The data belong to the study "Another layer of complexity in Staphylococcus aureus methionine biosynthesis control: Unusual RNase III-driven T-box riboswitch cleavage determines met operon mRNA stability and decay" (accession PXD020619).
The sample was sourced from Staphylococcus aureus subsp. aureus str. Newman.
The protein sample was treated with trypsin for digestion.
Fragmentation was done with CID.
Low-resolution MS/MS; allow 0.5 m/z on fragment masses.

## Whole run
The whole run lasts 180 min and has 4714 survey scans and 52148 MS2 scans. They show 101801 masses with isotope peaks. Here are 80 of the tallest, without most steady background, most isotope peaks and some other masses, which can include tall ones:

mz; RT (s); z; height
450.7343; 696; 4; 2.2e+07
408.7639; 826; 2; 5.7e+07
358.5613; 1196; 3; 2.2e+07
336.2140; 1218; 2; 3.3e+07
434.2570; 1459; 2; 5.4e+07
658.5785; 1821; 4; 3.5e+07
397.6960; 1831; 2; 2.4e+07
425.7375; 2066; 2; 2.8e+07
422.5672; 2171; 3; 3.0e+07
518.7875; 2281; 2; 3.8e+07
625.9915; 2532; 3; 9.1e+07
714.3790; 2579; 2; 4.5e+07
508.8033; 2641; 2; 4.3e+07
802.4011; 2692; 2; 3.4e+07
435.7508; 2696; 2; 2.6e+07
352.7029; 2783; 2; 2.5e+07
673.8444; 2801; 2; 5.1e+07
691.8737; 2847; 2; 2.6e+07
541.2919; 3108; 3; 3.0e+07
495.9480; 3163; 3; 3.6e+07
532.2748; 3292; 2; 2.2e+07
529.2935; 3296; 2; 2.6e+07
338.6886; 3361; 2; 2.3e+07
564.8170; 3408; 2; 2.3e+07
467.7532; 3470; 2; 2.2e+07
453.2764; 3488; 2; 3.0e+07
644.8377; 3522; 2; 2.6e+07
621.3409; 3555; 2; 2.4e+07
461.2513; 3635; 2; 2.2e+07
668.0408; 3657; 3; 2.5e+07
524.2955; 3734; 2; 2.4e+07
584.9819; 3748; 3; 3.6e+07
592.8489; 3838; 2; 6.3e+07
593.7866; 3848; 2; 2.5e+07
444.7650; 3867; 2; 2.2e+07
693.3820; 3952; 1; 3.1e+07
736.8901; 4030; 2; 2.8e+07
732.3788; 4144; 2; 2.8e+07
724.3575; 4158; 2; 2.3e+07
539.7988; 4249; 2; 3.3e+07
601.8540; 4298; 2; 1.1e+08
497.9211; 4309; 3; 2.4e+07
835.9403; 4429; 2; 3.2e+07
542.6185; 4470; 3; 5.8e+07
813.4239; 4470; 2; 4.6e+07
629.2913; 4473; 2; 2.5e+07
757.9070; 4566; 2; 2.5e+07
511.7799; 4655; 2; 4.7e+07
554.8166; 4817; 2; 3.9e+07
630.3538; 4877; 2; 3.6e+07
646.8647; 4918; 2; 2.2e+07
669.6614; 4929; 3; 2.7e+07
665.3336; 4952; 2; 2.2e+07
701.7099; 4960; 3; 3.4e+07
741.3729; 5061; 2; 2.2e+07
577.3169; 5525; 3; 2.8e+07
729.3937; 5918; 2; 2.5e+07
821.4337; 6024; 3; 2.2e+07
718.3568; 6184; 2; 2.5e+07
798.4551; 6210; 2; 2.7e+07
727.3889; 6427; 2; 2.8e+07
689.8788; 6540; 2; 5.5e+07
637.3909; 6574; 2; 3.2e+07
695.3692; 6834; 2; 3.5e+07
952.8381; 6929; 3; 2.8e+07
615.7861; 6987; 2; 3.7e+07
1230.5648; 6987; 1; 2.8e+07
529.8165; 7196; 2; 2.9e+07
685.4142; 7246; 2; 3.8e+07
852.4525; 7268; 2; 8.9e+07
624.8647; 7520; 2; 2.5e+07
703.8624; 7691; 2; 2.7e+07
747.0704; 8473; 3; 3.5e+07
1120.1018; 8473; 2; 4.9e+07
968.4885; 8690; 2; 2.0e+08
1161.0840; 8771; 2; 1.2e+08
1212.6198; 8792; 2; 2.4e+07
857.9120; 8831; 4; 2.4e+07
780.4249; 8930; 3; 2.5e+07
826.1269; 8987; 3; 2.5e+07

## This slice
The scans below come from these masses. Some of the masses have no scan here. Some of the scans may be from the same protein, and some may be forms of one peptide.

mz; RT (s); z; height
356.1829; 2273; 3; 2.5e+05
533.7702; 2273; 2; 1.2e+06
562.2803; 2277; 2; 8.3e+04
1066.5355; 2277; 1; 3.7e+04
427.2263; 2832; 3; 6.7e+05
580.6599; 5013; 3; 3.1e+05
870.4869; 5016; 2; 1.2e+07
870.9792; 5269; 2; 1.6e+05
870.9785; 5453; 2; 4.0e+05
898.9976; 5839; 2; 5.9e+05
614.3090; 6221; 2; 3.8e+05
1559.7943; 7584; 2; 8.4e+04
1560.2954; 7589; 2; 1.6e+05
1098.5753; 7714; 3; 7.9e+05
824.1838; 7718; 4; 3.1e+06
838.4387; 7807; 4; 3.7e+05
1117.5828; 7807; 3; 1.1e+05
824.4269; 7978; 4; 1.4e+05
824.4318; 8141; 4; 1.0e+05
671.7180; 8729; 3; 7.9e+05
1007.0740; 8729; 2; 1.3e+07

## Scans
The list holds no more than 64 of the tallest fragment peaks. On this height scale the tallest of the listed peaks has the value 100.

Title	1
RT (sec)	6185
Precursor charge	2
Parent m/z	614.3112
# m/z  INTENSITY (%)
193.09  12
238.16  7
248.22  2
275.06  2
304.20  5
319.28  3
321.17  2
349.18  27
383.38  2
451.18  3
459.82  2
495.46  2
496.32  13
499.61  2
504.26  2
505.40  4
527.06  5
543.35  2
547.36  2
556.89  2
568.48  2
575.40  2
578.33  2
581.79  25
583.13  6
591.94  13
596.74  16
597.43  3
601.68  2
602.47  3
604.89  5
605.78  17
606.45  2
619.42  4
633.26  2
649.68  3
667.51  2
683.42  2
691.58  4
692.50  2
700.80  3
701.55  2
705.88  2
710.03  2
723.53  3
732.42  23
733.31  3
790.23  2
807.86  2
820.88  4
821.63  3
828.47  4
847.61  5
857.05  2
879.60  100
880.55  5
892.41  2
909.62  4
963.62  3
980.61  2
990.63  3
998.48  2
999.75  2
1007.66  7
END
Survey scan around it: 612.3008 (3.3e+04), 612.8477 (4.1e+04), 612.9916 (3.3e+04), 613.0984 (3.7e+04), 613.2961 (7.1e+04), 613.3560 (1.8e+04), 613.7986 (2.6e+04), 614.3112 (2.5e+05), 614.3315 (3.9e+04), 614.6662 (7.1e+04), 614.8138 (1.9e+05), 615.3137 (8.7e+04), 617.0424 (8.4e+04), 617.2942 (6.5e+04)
Peak annotations:
  248.22 y2 +TK
  319.28 y3 +A
  505.40 y4 +W
  619.42 y5 +N
  732.42 y6 +L
  879.60 y7 +F
  1007.66 y8 +Q
  349.18 b2 +[+57.0215]-YQ
  496.32 b3 +F
  723.53 b5 +LN
  909.62 b6 +W
  602.47 y5-NH3
  990.63 y8-NH3
  963.62 b7-NH3
  193.09 a1
  733.31 y6 13C
  880.55 y7 13C
Best match: [+57.0215]-YQFLNWATK, probability 85%
From: Aconitate hydratase A (acnA, P63433)

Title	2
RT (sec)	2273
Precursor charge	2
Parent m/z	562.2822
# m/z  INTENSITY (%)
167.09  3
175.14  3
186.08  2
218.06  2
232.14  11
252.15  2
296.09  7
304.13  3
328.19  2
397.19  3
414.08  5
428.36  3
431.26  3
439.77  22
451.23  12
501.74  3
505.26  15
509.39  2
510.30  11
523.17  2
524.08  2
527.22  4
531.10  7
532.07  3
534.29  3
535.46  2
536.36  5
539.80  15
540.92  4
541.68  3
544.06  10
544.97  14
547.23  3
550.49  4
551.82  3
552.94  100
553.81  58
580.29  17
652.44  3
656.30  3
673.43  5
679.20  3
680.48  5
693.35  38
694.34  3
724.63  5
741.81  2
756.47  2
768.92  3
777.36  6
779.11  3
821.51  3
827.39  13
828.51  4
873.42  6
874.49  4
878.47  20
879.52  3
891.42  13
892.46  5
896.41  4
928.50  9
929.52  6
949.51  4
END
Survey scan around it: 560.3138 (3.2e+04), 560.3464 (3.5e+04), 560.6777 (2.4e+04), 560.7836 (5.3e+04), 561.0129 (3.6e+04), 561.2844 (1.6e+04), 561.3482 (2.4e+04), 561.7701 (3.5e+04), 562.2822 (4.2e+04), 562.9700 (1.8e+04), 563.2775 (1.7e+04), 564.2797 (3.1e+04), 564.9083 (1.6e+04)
Peak annotations:
  175.14 y1 +R
  304.13 y2 +E
  451.23 y3 +F
  580.29 y4 +E
  693.35 y5 +L
  878.47 y6 +K[+57.0215]
  439.77 y6^2
  505.26 y7^2 +M
  431.26 b3 +NMK[+57.0215]
  673.43 b5 +LE
  949.51 b7 +FE
  414.08 b3-NH3
  527.22 b4-NH3
  656.30 b5-NH3
  218.06 a2
  552.94 precursor-H2O^2
  694.34 y5 13C
  879.52 y6 13C
Best match: NMK[+57.0215]LEFER, probability 75%
From: Aconitate hydratase A (acnA, P63433), if the peptide is right

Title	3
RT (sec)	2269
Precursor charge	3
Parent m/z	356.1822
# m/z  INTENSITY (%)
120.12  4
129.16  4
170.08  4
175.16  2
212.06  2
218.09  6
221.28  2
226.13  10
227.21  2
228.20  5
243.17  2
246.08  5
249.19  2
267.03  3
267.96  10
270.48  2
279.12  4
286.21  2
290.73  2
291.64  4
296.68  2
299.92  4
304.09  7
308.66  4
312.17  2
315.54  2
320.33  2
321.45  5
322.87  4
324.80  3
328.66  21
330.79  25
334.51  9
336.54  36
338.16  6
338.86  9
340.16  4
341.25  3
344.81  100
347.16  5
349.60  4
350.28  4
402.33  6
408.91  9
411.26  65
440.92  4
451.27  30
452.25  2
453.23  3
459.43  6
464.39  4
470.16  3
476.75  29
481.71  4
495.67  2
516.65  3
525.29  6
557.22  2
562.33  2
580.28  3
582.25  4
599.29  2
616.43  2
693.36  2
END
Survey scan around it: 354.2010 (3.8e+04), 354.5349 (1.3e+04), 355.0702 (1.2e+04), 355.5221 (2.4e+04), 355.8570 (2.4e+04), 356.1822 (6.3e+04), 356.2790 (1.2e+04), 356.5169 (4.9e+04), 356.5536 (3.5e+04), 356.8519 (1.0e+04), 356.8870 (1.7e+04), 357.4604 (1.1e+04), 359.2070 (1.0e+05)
Peak annotations:
  304.09 y2 +ER
  451.27 y3 +F
  226.13 y3^2
  580.28 y4 +E
  347.16 y5^2 +L
  411.26 y6^2 +K
  476.75 y7^2 +M
  246.08 b2 +NM
  308.66 b5^2 +KLE
  218.09 a2
  120.12 imm(F)
  452.25 y3 13C
Best match: NMKLEFER, probability 99%
From: Aconitate hydratase A (acnA, P63433)

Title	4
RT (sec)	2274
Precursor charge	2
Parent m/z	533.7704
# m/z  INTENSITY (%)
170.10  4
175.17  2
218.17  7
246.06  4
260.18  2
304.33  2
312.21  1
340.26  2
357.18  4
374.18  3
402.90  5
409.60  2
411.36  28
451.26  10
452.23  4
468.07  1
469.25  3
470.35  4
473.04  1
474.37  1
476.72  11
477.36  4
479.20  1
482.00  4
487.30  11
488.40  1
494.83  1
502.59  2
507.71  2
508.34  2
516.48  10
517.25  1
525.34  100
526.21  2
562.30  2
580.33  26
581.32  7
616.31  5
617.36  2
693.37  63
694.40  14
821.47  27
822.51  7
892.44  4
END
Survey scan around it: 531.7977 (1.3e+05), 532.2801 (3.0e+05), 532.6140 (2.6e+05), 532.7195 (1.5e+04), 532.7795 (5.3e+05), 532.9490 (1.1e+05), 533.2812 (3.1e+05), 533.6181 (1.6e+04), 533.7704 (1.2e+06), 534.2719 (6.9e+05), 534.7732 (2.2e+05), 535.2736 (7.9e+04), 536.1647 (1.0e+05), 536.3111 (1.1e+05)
The same neutral mass as scan 3, in a different charge state and at about the same time. Shared peaks include scan 3's b2, y2, y3, y4, y6^2 and y7^2.
Peak annotations:
  175.17 y1 +R
  304.33 y2 +E
  451.26 y3 +F
  580.33 y4 +E
  693.37 y5 +L
  821.47 y6 +K
  411.36 y6^2
  476.72 y7^2 +M
  246.06 b2 +NM
  374.18 b3 +K
  487.30 b4 +L
  616.31 b5 +E
  892.44 b7 +FE
  562.30 y4-H2O
  357.18 b3-NH3
  469.25 b4-H2O
  470.35 b4-NH3
  218.17 a2
  452.23 y3 13C
  488.40 b4 13C
  581.32 y4 13C
  617.36 b5 13C
  694.40 y5 13C
  822.51 y6 13C
Best match: NMKLEFER, probability 99%
From: Aconitate hydratase A (acnA, P63433)

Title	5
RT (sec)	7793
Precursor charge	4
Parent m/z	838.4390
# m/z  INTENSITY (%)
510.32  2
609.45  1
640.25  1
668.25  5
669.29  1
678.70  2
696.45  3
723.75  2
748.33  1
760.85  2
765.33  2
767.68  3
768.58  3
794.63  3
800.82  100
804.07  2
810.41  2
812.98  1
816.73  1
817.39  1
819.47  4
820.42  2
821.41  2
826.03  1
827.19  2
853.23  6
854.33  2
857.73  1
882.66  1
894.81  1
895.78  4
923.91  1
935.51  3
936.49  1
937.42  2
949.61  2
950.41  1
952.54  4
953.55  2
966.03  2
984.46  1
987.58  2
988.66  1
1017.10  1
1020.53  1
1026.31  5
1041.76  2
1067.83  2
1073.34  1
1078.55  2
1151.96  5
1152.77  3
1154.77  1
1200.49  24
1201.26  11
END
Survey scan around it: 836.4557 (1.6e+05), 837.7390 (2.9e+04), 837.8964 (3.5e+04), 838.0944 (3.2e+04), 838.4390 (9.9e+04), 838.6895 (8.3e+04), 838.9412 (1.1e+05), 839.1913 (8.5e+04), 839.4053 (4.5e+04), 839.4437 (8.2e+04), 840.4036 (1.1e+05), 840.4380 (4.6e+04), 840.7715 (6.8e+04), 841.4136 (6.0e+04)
Peak annotations:
  696.45 y6
  767.68 y7 +A
  1151.96 y21^2
  800.82 y22^3 +P
  668.25 b5
  853.23 b7 +NA
  952.54 b8 +V
  935.51 b8-NH3
  1200.49 y22^2 or b11-NH3
  669.29 b5 13C
  854.33 b7 13C
  936.49 b8-NH3 13C
  953.55 b8 13C
Best match: [+57.0215]-AFDNYNAVPPATGIVHQVNLEYLASVVHVR, probability 65%
From: Aconitate hydratase A (acnA, P63433), if the peptide is right

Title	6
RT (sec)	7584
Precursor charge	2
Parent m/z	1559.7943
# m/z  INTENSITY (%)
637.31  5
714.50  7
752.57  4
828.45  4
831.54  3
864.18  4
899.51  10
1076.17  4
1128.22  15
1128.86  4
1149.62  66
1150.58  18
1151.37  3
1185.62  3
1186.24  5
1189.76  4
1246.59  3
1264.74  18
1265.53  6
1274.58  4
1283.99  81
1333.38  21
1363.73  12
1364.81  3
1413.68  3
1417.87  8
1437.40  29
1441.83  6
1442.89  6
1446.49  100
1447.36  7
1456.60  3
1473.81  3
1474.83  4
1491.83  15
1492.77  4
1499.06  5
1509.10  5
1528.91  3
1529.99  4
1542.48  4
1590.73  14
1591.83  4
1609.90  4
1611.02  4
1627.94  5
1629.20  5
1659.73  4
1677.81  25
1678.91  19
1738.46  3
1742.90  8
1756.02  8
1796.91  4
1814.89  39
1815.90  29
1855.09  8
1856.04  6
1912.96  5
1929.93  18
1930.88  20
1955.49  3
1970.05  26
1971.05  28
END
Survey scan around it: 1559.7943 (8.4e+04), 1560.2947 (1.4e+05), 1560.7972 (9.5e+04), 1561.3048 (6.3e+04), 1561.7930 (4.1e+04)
Peak annotations:
  714.50 y6
  828.45 y7 +N
  899.51 y8 +A
  1149.62 y10 +SY
  1264.74 y11 +D
  1363.73 y12 +V
  1491.83 y13 +Q
  1590.73 y14 +V
  1677.81 y15 +S
  1814.89 y16 +H
  1929.93 y17 +D
  1128.22 y20^2 +LVI
  1185.62 y21^2 +D
  1283.99 y23^2 +PV
  1333.38 y24^2 +V
  1446.49 y26^2 +PE
  1189.76 b11
  1441.83 b13 +DH
  1528.91 b14 +S
  1627.94 b15 +V
  1756.02 b16 +Q
  1855.09 b17 +V
  1970.05 b18 +D
  1246.59 y11-H2O
  1473.81 y13-H2O
  1474.83 y13-NH3
  1796.91 y16-H2O
  1912.96 y17-NH3
  1437.40 y26-H2O^2
  1609.90 b15-H2O
  1611.02 b15-NH3
  1150.58 y10 13C
  1364.81 y12 13C
  1442.89 b13 13C
  1492.77 y13 13C
  1591.83 y14 13C
  1678.91 y15 13C
  1815.90 y16 13C
  1856.04 b17 13C
  1930.88 y17 13C
  1971.05 b18 13C
Best match: INPEVPVDLVIDHSVQVDSYANPEALER, probability 99%
From: Aconitate hydratase A (acnA, P63433)

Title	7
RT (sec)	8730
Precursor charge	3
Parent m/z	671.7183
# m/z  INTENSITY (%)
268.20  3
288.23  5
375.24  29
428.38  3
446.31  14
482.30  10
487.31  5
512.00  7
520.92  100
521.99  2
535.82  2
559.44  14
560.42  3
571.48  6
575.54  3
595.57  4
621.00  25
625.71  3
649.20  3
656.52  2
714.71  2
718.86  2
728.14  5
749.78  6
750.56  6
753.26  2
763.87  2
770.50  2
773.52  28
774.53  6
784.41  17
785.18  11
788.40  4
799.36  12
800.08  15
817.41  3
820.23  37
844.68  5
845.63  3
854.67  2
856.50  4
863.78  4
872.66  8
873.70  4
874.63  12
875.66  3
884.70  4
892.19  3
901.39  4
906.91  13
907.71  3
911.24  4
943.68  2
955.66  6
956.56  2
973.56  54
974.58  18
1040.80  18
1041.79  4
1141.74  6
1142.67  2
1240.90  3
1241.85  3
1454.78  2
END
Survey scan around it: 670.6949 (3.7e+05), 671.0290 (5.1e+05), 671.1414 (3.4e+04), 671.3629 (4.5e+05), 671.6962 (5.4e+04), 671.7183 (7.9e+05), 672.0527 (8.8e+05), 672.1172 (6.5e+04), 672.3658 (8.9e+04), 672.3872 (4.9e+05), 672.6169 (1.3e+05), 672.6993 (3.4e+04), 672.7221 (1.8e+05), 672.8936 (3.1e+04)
Peak annotations:
  288.23 y2 +LR
  375.24 y3 +S
  446.31 y4 +A
  559.44 y5 +L
  773.52 y7 +VD
  872.66 y8 +V
  943.68 y9 +A
  1040.80 y10 +P
  520.92 y10^2
  844.68 y16^2
  817.41 b7
  874.63 b8 +G
  973.56 b9 +V
  487.31 b9^2
  1141.74 b11 +PA
  571.48 b11^2
  1240.90 b12 +V
  621.00 b12^2
  1454.78 b14 +VD
  728.14 b14^2
  784.41 b15^2 +L
  820.23 b16^2 +A
  863.78 b17^2 +S
  428.38 y4-H2O
  656.52 y6-H2O
  799.36 b7-H2O
  856.50 b8-H2O
  955.66 b9-H2O
  560.42 y5 13C
  774.53 y7 13C
  873.70 y8 13C
  875.66 b8 13C
  956.56 b9-H2O 13C
  974.58 b9 13C
  1041.79 y10 13C
  1142.67 b11 13C
Best match: VILQDFTGVPAVVDLASLR, probability 99%
From: Aconitate hydratase A (acnA, P63433)

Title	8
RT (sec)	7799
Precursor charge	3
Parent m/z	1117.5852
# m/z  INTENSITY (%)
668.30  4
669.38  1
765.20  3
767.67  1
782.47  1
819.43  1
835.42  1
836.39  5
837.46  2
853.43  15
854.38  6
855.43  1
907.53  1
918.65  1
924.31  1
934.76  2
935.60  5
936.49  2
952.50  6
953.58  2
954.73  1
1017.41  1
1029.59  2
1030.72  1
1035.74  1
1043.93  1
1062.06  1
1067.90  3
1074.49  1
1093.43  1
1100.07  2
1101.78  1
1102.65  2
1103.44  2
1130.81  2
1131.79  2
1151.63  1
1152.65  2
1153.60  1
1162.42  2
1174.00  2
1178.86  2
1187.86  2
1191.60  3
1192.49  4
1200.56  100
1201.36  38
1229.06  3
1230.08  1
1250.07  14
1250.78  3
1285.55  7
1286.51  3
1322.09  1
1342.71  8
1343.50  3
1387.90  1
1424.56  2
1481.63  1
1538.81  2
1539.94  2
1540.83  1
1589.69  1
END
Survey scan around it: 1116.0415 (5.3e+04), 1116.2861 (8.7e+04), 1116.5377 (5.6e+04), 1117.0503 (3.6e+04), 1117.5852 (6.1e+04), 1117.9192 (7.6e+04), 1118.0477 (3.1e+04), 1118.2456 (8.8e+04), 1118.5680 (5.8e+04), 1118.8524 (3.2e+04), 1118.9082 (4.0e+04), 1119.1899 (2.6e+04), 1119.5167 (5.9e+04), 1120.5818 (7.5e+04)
Peak annotations:
  1067.90 y19^2
  1103.44 y20^2 +A
  1200.56 y22^2 +PP
  1250.07 y23^2 +V
  1342.71 y25^2 +NA
  668.30 b5
  853.43 b7 +NA
  952.50 b8 +V
  765.20 b6-NH3
  836.39 b7-NH3
  669.38 b5 13C
  837.46 b7-NH3 13C
  854.38 b7 13C
  953.58 b8 13C
Best match: [+57.0215]-AFDNYNAVPPATGIVHQVNLEYLASVVHVR, probability 30%
From: Aconitate hydratase A (acnA, P63433), if the peptide is right

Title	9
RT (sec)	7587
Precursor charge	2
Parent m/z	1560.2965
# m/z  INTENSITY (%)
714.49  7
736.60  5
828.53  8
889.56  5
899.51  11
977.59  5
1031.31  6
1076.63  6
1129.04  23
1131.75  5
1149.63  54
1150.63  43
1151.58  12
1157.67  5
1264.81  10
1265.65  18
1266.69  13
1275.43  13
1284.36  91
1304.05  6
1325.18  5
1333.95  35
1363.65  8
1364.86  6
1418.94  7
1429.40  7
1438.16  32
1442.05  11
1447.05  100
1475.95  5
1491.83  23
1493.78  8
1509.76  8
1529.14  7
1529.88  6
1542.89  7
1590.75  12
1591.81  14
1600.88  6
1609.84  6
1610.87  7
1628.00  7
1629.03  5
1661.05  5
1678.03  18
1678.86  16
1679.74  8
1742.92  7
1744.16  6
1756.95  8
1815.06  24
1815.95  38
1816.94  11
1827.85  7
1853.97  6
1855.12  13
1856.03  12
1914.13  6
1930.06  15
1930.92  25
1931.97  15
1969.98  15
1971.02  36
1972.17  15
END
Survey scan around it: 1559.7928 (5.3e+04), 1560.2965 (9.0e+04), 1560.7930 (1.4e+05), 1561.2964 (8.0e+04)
Against scan 6, the neutral mass is about 1.00 Da heavier. Recurring here: that scan's b15, y6, y7, y8, y10, y11, y12 and y23^2.
Peak annotations:
  714.49 y6
  828.53 y7 +N
  899.51 y8 +A
  1149.63 y10 +SY
  1264.81 y11 +D
  1363.65 y12 +V
  1591.81 y14 +VQ[+0.9840]
  1678.86 y15 +S
  1815.95 y16 +H
  1930.92 y17 +D
  1284.36 y23^2
  1333.95 y24^2 +V
  1447.05 y26^2 +PE
  977.59 b9
  1076.63 b10 +V
  1628.00 b15
  1756.95 b16 +Q[+0.9840]
  1856.03 b17 +V
  1971.02 b18 +D
  1609.84 b15-H2O
  1610.87 b15-NH3
  1150.63 y10 13C
  1629.03 b15 13C
  1679.74 y15 13C
  1816.94 y16 13C
  1931.97 y17 13C
  1972.17 b18 13C
Best match: INPEVPVDLVIDHSVQ[+0.9840]VDSYANPEALER, probability 80%; else INPEVPVDLVIDHSVQVDSYANPEALER at M+1, probability 10%
From: Aconitate hydratase A (acnA, P63433)

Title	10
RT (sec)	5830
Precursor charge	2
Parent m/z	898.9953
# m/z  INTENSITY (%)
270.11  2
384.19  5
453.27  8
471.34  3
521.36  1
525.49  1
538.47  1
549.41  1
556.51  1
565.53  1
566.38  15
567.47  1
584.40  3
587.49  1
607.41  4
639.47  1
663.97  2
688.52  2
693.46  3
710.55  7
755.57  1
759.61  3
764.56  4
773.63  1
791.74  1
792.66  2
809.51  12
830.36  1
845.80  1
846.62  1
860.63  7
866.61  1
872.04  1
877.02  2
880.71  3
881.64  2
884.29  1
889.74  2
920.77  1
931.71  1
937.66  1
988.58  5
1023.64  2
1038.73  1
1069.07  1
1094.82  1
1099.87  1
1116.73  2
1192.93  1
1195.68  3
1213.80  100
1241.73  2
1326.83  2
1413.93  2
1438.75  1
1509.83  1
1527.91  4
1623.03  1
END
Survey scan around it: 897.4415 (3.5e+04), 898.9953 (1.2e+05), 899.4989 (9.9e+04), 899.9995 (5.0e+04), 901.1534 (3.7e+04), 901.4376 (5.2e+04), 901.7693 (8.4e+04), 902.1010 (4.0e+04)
Peak annotations:
  759.61 y7
  860.63 y8 +T
  988.58 y10 +GA
  1213.80 y12 +PQ
  607.41 y12^2
  1527.91 y15 +NSL
  764.56 y15^2
  384.19 b3 +[+57.0215]-LVN
  471.34 b4 +S
  584.40 b5 +L
  809.51 b7 +PQ
  1195.68 y12-H2O
  453.27 b4-H2O
  566.38 b5-H2O
Best match: [+57.0215]-LVNSLPQGATATDLALR, probability 70%
From: Aconitate hydratase A (acnA, P63433), if the peptide is right

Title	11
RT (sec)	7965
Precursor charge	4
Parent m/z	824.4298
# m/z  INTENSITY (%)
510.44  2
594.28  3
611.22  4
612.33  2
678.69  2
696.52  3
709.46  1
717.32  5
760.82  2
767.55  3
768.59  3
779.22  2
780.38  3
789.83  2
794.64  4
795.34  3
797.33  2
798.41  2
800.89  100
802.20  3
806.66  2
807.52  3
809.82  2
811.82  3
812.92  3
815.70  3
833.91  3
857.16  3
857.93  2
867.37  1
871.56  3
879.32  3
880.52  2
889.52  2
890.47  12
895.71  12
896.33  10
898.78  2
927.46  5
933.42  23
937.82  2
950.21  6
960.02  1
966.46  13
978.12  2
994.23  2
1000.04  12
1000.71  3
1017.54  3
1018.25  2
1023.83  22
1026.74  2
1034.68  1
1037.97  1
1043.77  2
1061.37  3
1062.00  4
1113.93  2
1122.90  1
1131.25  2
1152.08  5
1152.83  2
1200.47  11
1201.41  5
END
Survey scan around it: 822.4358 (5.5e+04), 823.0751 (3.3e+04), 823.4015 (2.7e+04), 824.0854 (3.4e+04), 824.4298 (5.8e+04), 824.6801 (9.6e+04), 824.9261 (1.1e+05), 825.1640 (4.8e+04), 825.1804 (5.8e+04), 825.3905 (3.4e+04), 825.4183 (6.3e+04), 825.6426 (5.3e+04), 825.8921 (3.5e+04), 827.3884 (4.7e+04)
Peak annotations:
  696.52 y6
  767.55 y7 +A
  1200.47 y22^2
  800.89 y22^3
  896.33 b8
  1062.00 b20^2
  594.28 b5-H2O
  780.38 b7-NH3
  879.32 b8-NH3
Best match: AFDN[+0.9840]YNAVPPATGIVHQVNLEYLASVVHVR, probability 40%; else AFDNYN[+0.9840]AVPPATGIVHQVNLEYLASVVHVR, probability 40%
From: Aconitate hydratase A (acnA, P63433), if the peptide is right

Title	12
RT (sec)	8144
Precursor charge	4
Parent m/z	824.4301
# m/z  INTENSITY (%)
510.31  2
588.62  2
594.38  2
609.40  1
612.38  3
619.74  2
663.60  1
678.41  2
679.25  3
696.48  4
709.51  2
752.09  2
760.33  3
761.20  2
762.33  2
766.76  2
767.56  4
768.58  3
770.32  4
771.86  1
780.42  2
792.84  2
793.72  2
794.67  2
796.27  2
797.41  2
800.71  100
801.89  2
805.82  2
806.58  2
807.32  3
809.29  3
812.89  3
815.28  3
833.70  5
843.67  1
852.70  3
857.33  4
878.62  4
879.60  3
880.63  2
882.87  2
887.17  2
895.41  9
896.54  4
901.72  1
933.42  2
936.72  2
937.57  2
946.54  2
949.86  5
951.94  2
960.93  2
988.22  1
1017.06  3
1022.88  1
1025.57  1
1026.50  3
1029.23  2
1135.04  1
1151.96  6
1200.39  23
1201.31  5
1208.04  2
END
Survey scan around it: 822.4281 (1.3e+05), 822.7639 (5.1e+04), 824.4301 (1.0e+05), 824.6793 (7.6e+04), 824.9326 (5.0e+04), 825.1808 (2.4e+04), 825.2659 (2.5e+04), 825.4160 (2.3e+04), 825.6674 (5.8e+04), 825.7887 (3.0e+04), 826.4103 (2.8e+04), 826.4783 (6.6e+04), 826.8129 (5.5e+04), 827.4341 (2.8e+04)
Peak annotations:
  510.31 y4
  696.48 y6 +SV
  767.56 y7 +A
  1151.96 y21^2
  1200.39 y22^2 +P
  800.71 y22^3
  895.41 y25^3 +NAV
  612.38 b5
  797.41 b7 +NA
  780.42 b7-NH3
  768.58 y7 13C
Best match: AFDN[+0.9840]YNAVPPATGIVHQVNLEYLASVVHVR, probability 50%; else AFDNYN[+0.9840]AVPPATGIVHQVNLEYLASVVHVR, probability 20%; else AFDNYNAVPPATGIVHQVN[+0.9840]LEYLASVVHVR, probability 10%; else AFDNYNAVPPATGIVHQVNLEYLASVVHVR at M+1, probability 5%
From: Aconitate hydratase A (acnA, P63433)

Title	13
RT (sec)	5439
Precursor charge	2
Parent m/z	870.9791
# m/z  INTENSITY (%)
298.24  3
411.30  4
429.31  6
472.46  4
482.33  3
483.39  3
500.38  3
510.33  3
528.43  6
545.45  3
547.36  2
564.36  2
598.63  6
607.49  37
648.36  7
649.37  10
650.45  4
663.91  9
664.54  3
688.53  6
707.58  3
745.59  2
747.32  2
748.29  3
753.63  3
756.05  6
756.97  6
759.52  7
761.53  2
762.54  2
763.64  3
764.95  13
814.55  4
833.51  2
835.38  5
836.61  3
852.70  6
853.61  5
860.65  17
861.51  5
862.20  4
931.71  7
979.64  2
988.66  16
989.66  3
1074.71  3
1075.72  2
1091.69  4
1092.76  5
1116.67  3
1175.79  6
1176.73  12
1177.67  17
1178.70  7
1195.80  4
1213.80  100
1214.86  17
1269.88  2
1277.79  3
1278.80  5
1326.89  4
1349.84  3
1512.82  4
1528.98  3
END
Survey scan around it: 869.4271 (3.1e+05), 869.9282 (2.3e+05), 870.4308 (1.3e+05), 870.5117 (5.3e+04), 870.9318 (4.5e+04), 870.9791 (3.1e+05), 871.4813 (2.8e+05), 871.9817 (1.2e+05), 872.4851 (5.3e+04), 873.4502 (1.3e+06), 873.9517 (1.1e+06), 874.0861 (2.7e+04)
Peak annotations:
  472.46 y4
  688.53 y6 +TD
  759.52 y7 +A
  860.65 y8 +T
  931.71 y9 +A
  988.66 y10 +G
  1116.67 y11 +Q
  1213.80 y12 +P
  1326.89 y13 +L
  663.91 y13^2
  707.58 y14^2 +S
  1528.98 y15 +N[+0.9840]
  764.95 y15^2
  814.55 y16^2 +V
  528.43 b5
  753.63 b7 +PQ
  1269.88 b13
  1195.80 y12-H2O
  510.33 b5-H2O
  500.38 a5
  607.49 b6-H2O or y12^2
  862.20 precursor-H2O^2
  861.51 y8 13C
  989.66 y10 13C
  1214.86 y12 13C
Best match: LVN[+0.9840]SLPQGATATDLALR, probability 98%
From: Aconitate hydratase A (acnA, P63433)

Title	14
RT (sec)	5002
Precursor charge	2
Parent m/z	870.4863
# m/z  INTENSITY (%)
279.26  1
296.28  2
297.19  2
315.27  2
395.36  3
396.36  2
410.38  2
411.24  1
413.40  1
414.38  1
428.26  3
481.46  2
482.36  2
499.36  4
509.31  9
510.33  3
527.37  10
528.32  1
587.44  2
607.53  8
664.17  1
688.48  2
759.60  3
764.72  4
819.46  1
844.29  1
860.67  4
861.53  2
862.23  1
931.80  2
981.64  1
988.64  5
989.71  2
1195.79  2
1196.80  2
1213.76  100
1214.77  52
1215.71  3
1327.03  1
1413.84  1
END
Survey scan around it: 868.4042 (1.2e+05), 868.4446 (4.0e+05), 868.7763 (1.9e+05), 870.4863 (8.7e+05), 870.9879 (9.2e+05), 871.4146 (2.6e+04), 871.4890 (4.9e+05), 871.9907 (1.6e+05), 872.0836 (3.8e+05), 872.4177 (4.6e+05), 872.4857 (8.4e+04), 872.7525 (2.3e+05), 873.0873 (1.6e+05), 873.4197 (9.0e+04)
Compared with scan 13, the neutral mass is about 0.99 Da lighter. Shared peaks include scan 13's y6, y7, y8, y10, y12 and y15^2.
Peak annotations:
  587.44 y5
  688.48 y6 +T
  759.60 y7 +A
  860.67 y8 +T
  988.64 y10 +GA
  1213.76 y12 +PQ
  764.72 y15^2 +NSL
  527.37 b5
  981.64 b10
  509.31 b5-H2O
  499.36 a5
  607.53 b6-NH3 or y12^2
  528.32 b5 13C
  861.53 y8 13C
  989.71 y10 13C
  1214.77 y12 13C
Best match: LVNSLPQGATATDLALR, probability 99%
From: Aconitate hydratase A (acnA, P63433)

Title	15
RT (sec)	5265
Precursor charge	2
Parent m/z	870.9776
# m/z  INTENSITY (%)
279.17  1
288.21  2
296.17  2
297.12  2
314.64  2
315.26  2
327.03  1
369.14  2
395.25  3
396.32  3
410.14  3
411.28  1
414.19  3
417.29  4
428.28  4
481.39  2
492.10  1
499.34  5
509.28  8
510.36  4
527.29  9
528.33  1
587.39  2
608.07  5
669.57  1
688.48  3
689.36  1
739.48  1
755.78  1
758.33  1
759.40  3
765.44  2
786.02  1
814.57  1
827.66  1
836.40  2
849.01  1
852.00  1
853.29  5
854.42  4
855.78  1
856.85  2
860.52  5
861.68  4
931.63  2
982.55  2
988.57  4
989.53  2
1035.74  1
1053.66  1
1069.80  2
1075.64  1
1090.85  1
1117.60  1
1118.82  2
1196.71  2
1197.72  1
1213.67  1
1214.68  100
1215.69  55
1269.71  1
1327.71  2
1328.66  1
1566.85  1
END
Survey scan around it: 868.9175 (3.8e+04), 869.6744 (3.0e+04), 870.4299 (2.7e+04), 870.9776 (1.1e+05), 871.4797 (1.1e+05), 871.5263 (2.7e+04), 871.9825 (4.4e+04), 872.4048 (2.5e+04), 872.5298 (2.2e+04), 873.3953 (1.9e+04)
Same precursor as scan 13, but 3 min earlier. A modification may sit on another residue here, which would move the fragments between the two sites. The peaks in common include scan 13's y6, y7, y8, y9 and y10.
Peak annotations:
  688.48 y6
  759.40 y7 +A
  860.52 y8 +T
  931.63 y9 +A
  988.57 y10 +G
  1214.68 y12 +PQ[+0.9840]
  608.07 y12^2
  414.19 b4
  527.29 b5 +L
  1196.71 y12-H2O
  509.28 b5-H2O
  499.34 a5
  528.33 b5 13C
  689.36 y6 13C
  989.53 y10 13C
  1215.69 y12 13C
Best match: LVNSLPQ[+0.9840]GATATDLALR, probability 98%
From: Aconitate hydratase A (acnA, P63433)

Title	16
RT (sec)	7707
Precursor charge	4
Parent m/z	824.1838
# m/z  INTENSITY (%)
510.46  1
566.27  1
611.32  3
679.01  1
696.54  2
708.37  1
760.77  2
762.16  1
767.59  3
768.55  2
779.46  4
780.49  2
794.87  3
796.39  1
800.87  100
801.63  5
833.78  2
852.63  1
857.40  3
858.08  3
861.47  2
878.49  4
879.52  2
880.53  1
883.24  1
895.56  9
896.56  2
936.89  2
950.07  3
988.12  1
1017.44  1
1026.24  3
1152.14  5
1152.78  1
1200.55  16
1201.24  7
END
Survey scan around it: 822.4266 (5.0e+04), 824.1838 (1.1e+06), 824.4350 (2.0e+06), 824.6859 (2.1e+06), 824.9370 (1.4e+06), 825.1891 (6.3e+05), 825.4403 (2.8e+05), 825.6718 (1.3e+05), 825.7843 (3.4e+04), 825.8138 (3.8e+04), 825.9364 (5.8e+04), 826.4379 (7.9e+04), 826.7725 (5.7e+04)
Peak annotations:
  696.54 y6
  767.59 y7 +A
  1200.55 y22^2
  800.87 y22^3
  833.78 y23^3 +V
  857.40 y24^3 +A
  1026.24 y28^3
  611.32 b5
  895.56 b8 +NAV
  779.46 b7-NH3
  878.49 b8-NH3
  768.55 y7 13C
  780.49 b7-NH3 13C
  879.52 b8-NH3 13C
  896.56 b8 13C
Best match: AFDNYNAVPPATGIVHQVNLEYLASVVHVR, probability 90%
From: Aconitate hydratase A (acnA, P63433)

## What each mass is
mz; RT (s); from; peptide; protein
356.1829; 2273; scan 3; NMKLEFER; acnA
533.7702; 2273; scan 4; NMKLEFER; acnA
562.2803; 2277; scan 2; NMK[+57.0215]LEFER (uncertain); acnA, if the peptide is right
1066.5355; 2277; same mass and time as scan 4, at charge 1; NMKLEFER; acnA
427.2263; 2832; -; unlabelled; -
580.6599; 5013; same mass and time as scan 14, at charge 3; LVNSLPQGATATDLALR; acnA
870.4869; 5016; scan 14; LVNSLPQGATATDLALR; acnA
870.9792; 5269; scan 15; LVNSLPQ[+0.9840]GATATDLALR; acnA
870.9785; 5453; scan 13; LVN[+0.9840]SLPQGATATDLALR; acnA
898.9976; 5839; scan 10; [+57.0215]-LVNSLPQGATATDLALR (uncertain); acnA, if the peptide is right
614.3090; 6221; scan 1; [+57.0215]-YQFLNWATK; acnA
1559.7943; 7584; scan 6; INPEVPVDLVIDHSVQVDSYANPEALER; acnA
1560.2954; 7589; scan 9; INPEVPVDLVIDHSVQ[+0.9840]VDSYANPEALER (uncertain); acnA
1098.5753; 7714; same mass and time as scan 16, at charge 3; AFDNYNAVPPATGIVHQVNLEYLASVVHVR; acnA
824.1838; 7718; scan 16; AFDNYNAVPPATGIVHQVNLEYLASVVHVR; acnA
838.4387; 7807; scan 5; [+57.0215]-AFDNYNAVPPATGIVHQVNLEYLASVVHVR (uncertain); acnA, if the peptide is right
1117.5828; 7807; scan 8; [+57.0215]-AFDNYNAVPPATGIVHQVNLEYLASVVHVR (only a guess); acnA, if the peptide is right
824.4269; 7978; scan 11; AFDN[+0.9840]YNAVPPATGIVHQVNLEYLASVVHVR (only a guess); acnA, if the peptide is right
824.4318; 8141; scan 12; AFDN[+0.9840]YNAVPPATGIVHQVNLEYLASVVHVR (modification uncertain); acnA
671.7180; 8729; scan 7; VILQDFTGVPAVVDLASLR; acnA
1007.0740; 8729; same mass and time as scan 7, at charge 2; VILQDFTGVPAVVDLASLR; acnA

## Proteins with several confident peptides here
- Scans 1, 3, 4, 6, 7, 9, 12, 13, 14, 15 and 16: 6 peptides of Aconitate hydratase A (acnA, P63433). These scans cover residues 86-104, 117-152, 157-195 and 254-270 of its 901 residues. Scans 2, 5, 8, 10 and 11 may belong here too.